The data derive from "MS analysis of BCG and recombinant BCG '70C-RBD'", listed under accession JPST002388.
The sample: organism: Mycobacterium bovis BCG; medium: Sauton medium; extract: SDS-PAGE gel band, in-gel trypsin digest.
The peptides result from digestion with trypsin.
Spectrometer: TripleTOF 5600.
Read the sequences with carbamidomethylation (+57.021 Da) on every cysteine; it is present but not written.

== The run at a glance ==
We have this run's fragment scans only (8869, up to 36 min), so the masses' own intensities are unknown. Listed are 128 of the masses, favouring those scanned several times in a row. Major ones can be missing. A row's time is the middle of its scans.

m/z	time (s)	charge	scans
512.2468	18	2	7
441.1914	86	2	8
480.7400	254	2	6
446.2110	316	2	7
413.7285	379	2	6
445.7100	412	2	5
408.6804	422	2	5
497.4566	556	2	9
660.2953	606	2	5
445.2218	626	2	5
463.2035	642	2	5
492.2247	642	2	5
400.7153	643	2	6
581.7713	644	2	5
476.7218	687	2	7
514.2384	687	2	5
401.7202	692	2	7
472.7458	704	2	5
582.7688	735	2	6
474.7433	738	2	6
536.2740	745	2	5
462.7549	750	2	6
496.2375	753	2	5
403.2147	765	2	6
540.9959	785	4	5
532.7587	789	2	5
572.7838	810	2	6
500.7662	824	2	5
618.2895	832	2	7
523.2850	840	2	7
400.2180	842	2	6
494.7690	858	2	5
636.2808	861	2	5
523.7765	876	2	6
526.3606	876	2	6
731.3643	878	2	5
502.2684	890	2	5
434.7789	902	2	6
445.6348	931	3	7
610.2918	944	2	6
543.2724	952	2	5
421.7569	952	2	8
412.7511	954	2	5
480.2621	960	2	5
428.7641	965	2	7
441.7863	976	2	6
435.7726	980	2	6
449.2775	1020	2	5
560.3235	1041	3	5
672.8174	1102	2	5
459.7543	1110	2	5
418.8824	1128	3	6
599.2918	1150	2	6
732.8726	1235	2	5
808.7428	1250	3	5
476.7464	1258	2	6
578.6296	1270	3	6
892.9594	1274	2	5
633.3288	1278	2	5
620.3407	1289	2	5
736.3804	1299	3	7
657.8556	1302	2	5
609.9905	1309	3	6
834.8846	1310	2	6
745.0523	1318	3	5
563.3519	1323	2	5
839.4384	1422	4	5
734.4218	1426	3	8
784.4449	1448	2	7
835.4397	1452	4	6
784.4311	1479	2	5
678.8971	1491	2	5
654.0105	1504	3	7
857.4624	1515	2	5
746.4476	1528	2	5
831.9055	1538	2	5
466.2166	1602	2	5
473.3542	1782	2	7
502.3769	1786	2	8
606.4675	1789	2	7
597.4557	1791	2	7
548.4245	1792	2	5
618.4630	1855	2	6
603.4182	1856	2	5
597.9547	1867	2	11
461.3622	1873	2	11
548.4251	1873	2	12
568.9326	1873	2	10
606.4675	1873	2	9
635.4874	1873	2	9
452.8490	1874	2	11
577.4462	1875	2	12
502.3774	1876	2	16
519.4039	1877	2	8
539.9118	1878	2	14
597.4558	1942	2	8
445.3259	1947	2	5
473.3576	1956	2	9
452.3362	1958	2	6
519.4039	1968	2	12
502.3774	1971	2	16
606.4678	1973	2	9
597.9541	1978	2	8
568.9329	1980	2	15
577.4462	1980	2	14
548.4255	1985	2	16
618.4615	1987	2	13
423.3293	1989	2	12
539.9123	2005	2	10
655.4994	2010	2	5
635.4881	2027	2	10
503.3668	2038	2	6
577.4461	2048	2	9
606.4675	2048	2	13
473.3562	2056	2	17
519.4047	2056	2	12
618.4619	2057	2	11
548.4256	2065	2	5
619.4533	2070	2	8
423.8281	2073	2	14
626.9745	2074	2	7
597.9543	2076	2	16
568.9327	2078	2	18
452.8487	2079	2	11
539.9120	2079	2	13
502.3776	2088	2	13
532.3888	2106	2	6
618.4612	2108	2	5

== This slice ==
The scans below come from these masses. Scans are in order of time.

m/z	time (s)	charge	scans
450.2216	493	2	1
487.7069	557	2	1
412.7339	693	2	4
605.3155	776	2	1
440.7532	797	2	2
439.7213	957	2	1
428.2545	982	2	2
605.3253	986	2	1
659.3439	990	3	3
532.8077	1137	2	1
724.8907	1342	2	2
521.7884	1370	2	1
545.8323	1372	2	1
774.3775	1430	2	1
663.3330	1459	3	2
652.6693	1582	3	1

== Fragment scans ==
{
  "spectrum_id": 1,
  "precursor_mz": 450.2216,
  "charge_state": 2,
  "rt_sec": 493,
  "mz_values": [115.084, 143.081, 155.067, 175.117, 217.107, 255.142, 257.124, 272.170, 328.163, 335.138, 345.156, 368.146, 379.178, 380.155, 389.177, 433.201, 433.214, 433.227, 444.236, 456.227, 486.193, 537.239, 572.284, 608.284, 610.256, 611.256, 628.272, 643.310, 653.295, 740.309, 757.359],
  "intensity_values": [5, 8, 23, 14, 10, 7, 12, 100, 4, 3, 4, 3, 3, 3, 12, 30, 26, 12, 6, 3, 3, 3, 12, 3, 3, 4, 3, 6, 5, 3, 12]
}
Ions assigned: 175.117 -> y1; 272.170 -> y2; 572.284 -> y5; 643.310 -> y6; 757.359 -> y7; 379.178 -> y7(2+); 143.081 -> b2; 257.124 -> b3; 328.163 -> b4; 456.227 -> b5; 628.272 -> b7; 255.142 -> y2-NH3; 610.256 -> b7-H2O
Proposed sequence: AANAQGDPR, 90%

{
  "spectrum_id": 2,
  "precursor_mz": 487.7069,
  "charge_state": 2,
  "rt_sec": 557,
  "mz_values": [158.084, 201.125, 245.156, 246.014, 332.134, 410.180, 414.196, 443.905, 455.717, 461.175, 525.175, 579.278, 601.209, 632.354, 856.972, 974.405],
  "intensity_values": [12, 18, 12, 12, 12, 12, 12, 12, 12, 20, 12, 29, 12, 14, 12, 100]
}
Ions assigned: 579.278 -> y5; 525.175 -> b4; 332.134 -> b3-CH4SO; 461.175 -> b4-CH4SO; 974.405 -> precursor
Proposed sequence: (-17.03)-QM(+15.99)HEM(+15.99)GVK, 90%

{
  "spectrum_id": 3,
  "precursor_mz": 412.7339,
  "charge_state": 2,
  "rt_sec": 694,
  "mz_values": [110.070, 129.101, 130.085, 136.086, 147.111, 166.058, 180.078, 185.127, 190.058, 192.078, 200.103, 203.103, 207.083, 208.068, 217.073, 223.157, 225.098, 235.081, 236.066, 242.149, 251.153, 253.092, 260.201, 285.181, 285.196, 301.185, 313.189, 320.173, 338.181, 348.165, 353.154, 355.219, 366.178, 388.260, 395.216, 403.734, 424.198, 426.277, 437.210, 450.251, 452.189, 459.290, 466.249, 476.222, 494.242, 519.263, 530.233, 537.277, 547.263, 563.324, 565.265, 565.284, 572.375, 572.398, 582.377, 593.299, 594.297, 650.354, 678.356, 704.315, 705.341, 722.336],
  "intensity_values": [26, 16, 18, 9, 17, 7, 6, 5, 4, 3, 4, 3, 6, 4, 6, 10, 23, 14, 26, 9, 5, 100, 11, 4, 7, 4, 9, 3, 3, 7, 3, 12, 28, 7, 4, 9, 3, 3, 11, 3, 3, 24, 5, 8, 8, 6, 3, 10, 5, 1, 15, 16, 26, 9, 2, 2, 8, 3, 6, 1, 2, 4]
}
Ions assigned: 147.111 -> y1; 260.201 -> y2; 388.260 -> y4; 459.290 -> y5; 572.375 -> y6; 355.219 -> y7(2+); 253.092 -> b2; 366.178 -> b3; 437.210 -> b4; 494.242 -> b5; 565.265 -> b6; 678.356 -> b7; 129.101 -> y1-H2O; 130.085 -> y1-NH3; 235.081 -> b2-H2O; 348.165 -> b3-H2O; 476.222 -> b5-H2O; 547.263 -> b6-H2O; 225.098 -> a2; 338.181 -> a3; 537.277 -> a6; 403.734 -> precursor-H2O(2+); 185.127 -> internal IA; 200.103 -> internal AGA; 242.149 -> internal IAG; 110.070 -> imm(H)
Proposed sequence: DHIAGAIK, 99%

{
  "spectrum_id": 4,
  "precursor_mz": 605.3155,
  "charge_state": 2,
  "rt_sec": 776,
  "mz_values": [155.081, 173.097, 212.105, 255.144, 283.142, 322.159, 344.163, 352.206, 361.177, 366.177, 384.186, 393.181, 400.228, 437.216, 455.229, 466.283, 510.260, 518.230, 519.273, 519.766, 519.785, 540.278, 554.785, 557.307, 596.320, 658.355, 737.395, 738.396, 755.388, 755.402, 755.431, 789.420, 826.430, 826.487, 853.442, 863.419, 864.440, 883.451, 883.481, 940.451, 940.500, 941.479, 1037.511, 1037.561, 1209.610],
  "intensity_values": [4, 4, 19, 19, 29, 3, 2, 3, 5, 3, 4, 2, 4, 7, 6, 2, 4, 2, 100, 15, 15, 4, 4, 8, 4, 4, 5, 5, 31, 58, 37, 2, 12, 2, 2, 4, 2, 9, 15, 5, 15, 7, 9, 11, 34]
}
Ions assigned: 361.177 -> y3; 557.307 -> y5; 658.355 -> y6; 755.402 -> y7; 826.430 -> y8; 883.451 -> y9; 940.500 -> y10; 519.273 -> y11(2+); 554.785 -> y12(2+); 384.186 -> b5; 455.229 -> b6; 344.163 -> y3-NH3; 540.278 -> y5-NH3; 737.395 -> y7-H2O; 510.260 -> y11-H2O(2+); 155.081 -> b2-H2O; 366.177 -> b5-H2O; 437.216 -> b6-H2O; 596.320 -> precursor-H2O(2+); 1209.610 -> precursor
Proposed sequence: TAPGGAPTPVADR, 99%

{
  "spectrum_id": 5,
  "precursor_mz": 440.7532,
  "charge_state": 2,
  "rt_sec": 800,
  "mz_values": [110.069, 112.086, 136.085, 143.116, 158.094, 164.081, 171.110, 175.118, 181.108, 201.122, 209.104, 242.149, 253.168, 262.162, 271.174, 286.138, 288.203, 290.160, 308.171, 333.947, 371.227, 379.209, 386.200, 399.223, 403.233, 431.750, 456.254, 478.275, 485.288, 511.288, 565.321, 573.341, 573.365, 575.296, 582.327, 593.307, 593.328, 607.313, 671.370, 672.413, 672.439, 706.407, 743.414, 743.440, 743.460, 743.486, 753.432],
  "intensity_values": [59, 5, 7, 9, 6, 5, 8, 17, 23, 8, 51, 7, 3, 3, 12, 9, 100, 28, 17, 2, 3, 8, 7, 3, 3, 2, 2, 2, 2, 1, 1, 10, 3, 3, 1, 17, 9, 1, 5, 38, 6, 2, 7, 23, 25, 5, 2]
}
Ions assigned: 175.118 -> y1; 288.203 -> y2; 403.233 -> y3; 573.341 -> y5; 672.413 -> y6; 743.440 -> y7; 209.104 -> b2; 308.171 -> b3; 379.209 -> b4; 478.275 -> b5; 593.307 -> b6; 158.094 -> y1-NH3; 271.174 -> y2-NH3; 386.200 -> y3-NH3; 290.160 -> b3-H2O; 575.296 -> b6-H2O; 181.108 -> a2; 431.750 -> precursor-H2O(2+); 242.149 -> internal AVA; 286.138 -> internal AVD; 399.223 -> internal AVDL; 110.069 -> imm(H); 112.086 -> imm(R-NH3)
Proposed sequence: HAVAVDLR, 99%

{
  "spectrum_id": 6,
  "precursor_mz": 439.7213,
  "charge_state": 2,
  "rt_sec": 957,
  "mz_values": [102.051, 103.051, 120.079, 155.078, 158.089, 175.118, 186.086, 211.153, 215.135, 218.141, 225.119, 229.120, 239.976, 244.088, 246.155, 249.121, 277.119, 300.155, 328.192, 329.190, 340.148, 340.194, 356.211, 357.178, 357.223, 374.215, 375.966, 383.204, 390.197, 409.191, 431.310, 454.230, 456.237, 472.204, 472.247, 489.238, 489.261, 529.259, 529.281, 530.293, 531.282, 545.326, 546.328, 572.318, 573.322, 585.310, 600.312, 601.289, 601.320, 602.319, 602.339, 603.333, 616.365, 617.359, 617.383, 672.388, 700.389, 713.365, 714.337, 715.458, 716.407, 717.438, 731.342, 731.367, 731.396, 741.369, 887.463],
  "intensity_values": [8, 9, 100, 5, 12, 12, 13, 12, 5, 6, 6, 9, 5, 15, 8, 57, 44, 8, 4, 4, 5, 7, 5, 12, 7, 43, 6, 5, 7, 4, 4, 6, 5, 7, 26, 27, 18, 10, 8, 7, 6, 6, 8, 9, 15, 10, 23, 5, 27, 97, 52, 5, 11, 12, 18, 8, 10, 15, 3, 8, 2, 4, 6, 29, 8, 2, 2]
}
Ions assigned: 175.118 -> y1; 246.155 -> y2; 374.215 -> y3; 489.238 -> y4; 602.319 -> y5; 731.367 -> y6; 277.119 -> b2; 390.197 -> b3; 585.310 -> y5-NH3; 713.365 -> y6-H2O; 714.337 -> y6-NH3; 357.178 -> y6-H2O(2+); 249.121 -> a2; 120.079 -> imm(F)
Proposed sequence: FELDQAR, 99%
Likely interfering peptide: RVTDGAVADIVAK, charge 3, m/z 438.92; its peaks: 357.223 -> b3; 472.247 -> b4; 545.326 -> y5; 600.312 -> b6; 616.365 -> y6

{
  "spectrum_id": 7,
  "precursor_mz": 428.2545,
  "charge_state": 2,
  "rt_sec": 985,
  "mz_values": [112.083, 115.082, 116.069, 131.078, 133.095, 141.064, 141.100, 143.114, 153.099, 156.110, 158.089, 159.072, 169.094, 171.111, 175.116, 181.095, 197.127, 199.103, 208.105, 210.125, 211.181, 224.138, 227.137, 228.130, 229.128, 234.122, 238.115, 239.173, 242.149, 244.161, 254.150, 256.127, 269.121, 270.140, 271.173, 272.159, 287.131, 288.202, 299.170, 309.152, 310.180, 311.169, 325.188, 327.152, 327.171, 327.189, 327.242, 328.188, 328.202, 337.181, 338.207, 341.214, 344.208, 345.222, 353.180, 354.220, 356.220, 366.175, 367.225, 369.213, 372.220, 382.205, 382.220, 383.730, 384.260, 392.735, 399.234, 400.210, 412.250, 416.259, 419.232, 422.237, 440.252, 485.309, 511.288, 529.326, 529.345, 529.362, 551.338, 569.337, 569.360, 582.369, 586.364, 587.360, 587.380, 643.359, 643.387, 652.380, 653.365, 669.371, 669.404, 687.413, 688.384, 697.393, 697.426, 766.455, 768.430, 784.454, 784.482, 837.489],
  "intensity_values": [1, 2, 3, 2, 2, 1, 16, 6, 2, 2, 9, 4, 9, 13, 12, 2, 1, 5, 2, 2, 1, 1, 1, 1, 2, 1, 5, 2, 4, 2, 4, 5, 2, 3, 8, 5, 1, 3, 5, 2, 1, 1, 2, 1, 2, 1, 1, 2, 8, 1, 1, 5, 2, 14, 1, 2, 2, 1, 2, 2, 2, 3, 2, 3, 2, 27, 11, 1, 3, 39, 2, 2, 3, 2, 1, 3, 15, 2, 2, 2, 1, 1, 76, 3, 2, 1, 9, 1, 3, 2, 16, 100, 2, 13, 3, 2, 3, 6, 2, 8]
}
Ions assigned: 175.116 -> y1; 288.202 -> y2; 345.222 -> y3; 416.259 -> y4; 529.345 -> y5; 586.364 -> y6; 687.413 -> y7; 344.208 -> y7(2+); 784.454 -> y8; 392.735 -> y8(2+); 169.094 -> b2; 270.140 -> b3; 327.171 -> b4; 440.252 -> b5; 511.288 -> b6; 158.089 -> y1-NH3; 271.173 -> y2-NH3; 328.202 -> y3-NH3; 399.234 -> y4-NH3; 569.337 -> y6-NH3; 669.404 -> y7-H2O; 766.455 -> y8-H2O; 383.730 -> y8-H2O(2+); 309.152 -> b4-H2O; 422.237 -> b5-H2O; 141.100 -> a2; 242.149 -> a3; 299.170 -> a4; 412.250 -> a5; 171.111 -> internal GL; 238.115 -> internal PTG-H2O; 254.150 -> internal TGL-H2O; 256.127 -> internal PTG; 272.159 -> internal TGL; 369.213 -> internal PTGL
Proposed sequence: APTGLAGLR, 99%

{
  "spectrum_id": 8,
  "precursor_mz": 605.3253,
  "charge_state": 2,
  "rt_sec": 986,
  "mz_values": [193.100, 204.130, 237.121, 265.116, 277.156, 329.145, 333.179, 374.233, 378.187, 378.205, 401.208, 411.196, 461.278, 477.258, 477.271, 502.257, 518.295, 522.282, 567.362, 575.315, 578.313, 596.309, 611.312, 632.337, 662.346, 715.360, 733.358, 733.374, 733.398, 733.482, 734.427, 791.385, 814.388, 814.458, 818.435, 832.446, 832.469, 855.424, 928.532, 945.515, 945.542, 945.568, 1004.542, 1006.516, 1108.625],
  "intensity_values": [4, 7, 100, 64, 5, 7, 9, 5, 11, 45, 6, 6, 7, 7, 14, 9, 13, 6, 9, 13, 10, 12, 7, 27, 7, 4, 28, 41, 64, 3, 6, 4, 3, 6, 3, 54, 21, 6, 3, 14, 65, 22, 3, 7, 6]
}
Ions assigned: 374.233 -> y4; 461.278 -> y5; 518.295 -> y6; 575.315 -> y7; 632.337 -> y8; 733.374 -> y9; 832.446 -> y10; 945.542 -> y11; 265.116 -> b2; 378.205 -> b3; 477.271 -> b4; 578.313 -> b5; 1006.516 -> b11; 715.360 -> y9-H2O; 814.458 -> y10-H2O; 237.121 -> a2; 277.156 -> internal YL
Proposed sequence: TYLVTGGGSGIGK, 99%

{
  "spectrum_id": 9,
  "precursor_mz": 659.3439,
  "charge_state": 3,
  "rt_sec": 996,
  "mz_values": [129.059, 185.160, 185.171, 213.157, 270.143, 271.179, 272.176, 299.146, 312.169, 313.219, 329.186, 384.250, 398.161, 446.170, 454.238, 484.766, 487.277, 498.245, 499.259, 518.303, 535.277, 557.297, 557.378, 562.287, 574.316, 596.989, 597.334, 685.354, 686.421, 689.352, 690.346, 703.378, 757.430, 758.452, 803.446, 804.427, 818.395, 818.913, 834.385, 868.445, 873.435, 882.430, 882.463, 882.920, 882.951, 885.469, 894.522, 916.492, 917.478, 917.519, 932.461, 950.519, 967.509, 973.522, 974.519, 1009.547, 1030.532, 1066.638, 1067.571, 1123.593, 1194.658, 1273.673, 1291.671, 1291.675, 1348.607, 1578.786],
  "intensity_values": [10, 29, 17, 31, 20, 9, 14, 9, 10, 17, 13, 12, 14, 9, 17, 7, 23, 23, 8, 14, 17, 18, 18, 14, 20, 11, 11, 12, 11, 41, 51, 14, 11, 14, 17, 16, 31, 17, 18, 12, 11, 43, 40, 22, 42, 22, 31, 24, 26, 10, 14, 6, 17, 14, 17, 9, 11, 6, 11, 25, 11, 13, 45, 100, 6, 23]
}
Ions assigned: 557.378 -> y5; 686.421 -> y6; 894.522 -> y8; 1009.547 -> y9; 1123.593 -> y11; 562.287 -> y11(2+); 1291.675 -> y13; 1578.786 -> y16; 818.395 -> y17(2+); 882.430 -> y19(2+); 213.157 -> b2; 685.354 -> b8; 271.179 -> y2-NH3; 1273.673 -> y13-H2O; 873.435 -> y19-H2O(2+)
Proposed sequence: IVGAGGTEPAGGDHAEVVALR, 90%

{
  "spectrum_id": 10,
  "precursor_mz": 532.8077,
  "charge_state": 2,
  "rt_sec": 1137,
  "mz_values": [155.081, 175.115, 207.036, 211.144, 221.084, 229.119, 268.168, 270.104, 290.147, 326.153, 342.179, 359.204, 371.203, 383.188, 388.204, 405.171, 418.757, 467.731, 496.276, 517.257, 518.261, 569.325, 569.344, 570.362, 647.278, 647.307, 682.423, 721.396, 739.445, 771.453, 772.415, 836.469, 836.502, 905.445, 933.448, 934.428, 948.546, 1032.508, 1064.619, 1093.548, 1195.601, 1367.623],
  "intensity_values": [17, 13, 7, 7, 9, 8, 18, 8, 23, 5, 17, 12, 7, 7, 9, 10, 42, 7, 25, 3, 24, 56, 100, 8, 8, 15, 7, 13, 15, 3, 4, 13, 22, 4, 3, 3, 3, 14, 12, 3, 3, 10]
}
Ions assigned: 175.115 -> y1; 359.204 -> y3; 569.344 -> y5; 682.423 -> y6; 739.445 -> y7; 836.502 -> y8; 418.757 -> y8(2+); 229.119 -> b2; 383.188 -> b4; 496.276 -> b5; 342.179 -> y3-NH3; 155.081 -> internal PG; 211.144 -> internal LP
Proposed sequence: LDPGLPLPSR, 99%

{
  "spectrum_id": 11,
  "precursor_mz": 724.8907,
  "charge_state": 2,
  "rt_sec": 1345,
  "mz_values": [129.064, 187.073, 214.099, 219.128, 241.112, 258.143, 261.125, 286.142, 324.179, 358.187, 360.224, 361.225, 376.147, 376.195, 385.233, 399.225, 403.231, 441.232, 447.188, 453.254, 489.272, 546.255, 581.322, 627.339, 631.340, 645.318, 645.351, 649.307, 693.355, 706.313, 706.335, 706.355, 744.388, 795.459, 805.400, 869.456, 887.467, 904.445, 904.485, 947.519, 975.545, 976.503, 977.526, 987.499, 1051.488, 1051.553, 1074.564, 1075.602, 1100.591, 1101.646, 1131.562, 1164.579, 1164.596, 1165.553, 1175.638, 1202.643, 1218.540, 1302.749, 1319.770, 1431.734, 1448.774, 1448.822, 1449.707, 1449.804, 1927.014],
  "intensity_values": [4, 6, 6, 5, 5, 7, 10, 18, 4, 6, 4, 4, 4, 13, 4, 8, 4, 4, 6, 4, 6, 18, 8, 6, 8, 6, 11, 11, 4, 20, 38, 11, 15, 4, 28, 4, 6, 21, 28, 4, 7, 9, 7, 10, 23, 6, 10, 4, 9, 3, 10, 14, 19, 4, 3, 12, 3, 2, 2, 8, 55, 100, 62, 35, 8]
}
Ions assigned: none
Proposed sequence: none found

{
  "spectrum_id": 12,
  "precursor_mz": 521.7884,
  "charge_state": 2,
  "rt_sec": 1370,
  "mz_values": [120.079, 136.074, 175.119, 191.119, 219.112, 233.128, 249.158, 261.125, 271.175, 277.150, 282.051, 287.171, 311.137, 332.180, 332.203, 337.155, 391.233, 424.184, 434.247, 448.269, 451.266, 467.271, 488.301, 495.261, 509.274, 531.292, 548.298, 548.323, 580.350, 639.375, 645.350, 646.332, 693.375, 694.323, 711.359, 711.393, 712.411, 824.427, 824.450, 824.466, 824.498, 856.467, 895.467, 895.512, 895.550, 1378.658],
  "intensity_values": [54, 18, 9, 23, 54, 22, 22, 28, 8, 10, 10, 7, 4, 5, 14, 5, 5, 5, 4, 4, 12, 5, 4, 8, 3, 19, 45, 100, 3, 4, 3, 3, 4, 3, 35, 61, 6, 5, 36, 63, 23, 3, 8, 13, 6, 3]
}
Ions assigned: 175.119 -> y1; 451.266 -> y3; 548.323 -> y4; 711.393 -> y5; 824.466 -> y6; 895.512 -> y7; 219.112 -> b2; 332.203 -> b3; 495.261 -> b4; 271.175 -> y2-NH3; 434.247 -> y3-NH3; 531.292 -> y4-NH3; 191.119 -> a2; 233.128 -> internal YP-CO; 261.125 -> internal YP; 424.184 -> internal YPY; 120.079 -> imm(F); 136.074 -> imm(Y)
Proposed sequence: FALYPYIR, 99%

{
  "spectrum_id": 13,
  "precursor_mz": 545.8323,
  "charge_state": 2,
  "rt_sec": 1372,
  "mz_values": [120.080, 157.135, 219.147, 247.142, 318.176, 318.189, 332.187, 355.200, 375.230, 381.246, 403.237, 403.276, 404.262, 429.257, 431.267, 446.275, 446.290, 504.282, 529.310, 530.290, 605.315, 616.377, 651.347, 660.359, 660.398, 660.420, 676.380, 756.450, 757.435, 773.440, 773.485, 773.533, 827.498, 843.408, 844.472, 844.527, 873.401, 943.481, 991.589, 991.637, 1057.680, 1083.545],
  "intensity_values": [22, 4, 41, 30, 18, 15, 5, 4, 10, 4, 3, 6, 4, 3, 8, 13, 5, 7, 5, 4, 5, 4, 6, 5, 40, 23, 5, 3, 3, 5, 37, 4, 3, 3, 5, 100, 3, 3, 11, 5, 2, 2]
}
Ions assigned: 375.230 -> y3; 446.275 -> y4; 660.398 -> y6; 773.485 -> y7; 844.527 -> y8; 991.589 -> y9; 247.142 -> b2; 318.176 -> b3; 431.267 -> b4; 529.310 -> y5-H2O; 530.290 -> y5-NH3; 756.450 -> y7-NH3; 827.498 -> y8-NH3; 219.147 -> a2; 120.080 -> imm(F)
Proposed sequence: VFALITASIR, 99%

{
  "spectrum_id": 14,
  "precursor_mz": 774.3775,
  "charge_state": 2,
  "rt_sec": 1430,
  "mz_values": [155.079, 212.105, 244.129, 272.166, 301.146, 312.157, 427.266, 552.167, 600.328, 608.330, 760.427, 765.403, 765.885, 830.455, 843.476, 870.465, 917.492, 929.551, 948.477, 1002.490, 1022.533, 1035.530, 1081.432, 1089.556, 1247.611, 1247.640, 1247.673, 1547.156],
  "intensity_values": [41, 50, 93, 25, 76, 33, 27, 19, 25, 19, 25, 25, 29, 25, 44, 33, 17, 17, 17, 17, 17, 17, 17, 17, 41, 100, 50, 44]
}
Ions assigned: none
Proposed sequence: not identified

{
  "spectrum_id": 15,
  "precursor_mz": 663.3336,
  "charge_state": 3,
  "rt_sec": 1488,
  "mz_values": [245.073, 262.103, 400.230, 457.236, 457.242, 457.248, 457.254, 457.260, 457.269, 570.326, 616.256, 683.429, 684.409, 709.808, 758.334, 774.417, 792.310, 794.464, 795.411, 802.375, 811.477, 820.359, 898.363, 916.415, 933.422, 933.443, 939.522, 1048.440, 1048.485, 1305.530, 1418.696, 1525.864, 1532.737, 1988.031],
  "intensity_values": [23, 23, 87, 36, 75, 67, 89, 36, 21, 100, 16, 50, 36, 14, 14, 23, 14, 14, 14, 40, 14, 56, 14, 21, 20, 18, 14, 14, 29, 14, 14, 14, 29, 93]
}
Ions assigned: 400.230 -> y3; 457.254 -> y4; 570.326 -> y5; 683.429 -> y6; 811.477 -> y7; 820.359 -> b6; 933.443 -> b7; 1048.485 -> b8; 794.464 -> y7-NH3; 916.415 -> b7-NH3
Proposed sequence: ITW(+31.99)SNWIDEQLLGPQR, 45%; else ITWSNW(+31.99)IDEQLLGPQR, 40%
Localization is not certain.

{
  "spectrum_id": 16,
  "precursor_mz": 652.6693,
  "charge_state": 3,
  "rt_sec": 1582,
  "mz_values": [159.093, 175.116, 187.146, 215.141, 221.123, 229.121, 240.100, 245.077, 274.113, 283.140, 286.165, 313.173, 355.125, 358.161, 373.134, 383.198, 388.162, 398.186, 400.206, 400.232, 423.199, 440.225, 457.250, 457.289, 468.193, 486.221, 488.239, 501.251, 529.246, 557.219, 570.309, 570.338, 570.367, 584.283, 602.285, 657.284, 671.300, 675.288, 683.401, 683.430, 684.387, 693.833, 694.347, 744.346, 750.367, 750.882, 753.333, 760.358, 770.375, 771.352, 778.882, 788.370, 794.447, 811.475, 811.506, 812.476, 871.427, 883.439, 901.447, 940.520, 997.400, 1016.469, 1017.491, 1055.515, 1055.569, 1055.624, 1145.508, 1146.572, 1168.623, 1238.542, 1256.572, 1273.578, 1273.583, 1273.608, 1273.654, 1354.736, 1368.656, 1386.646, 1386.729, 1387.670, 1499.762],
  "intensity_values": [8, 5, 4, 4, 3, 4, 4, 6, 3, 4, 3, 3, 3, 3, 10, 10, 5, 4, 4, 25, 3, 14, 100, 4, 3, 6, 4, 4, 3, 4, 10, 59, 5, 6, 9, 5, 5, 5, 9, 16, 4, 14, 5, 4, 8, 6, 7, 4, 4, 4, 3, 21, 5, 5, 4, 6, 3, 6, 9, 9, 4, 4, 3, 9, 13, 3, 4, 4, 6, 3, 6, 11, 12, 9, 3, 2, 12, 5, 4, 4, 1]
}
Ions assigned: 175.116 -> y1; 400.232 -> y3; 457.250 -> y4; 570.338 -> y5; 683.430 -> y6; 811.475 -> y7; 940.520 -> y8; 1055.569 -> y9; 1168.623 -> y10; 1354.736 -> y11; 871.427 -> y14(2+); 215.141 -> b2; 602.285 -> b5; 788.370 -> b6; 901.447 -> b7; 1016.469 -> b8; 1145.508 -> b9; 1273.583 -> b10; 1386.646 -> b11; 1499.762 -> b12; 383.198 -> y3-NH3; 440.225 -> y4-NH3; 794.447 -> y7-NH3; 584.283 -> b5-H2O; 770.375 -> b6-H2O; 771.352 -> b6-NH3; 883.439 -> b7-H2O; 1256.572 -> b10-NH3; 1368.656 -> b11-H2O; 187.146 -> a2; 245.077 -> internal DE; 283.140 -> internal GPQ; 355.125 -> internal DEQ-H2O; 358.161 -> internal IDE; 373.134 -> internal DEQ; 388.162 -> internal WSN; 486.221 -> internal IDEQ; 159.093 -> imm(W)
Proposed sequence: ITWSNWIDEQLLGPQR, 99%

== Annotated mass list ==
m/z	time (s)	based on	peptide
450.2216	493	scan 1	AANAQGDPR
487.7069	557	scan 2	(-17.03)-QM(+15.99)HEM(+15.99)GVK
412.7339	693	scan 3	DHIAGAIK
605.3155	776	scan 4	TAPGGAPTPVADR
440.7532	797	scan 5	HAVAVDLR
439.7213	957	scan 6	FELDQAR
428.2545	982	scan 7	APTGLAGLR
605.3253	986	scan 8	TYLVTGGGSGIGK
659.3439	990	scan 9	IVGAGGTEPAGGDHAEVVALR
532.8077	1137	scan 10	LDPGLPLPSR
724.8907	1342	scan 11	unknown
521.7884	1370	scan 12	FALYPYIR
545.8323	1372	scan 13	VFALITASIR
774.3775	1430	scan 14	unknown
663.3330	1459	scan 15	ITW(+31.99)SNWIDEQLLGPQR (site uncertain)
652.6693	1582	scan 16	ITWSNWIDEQLLGPQR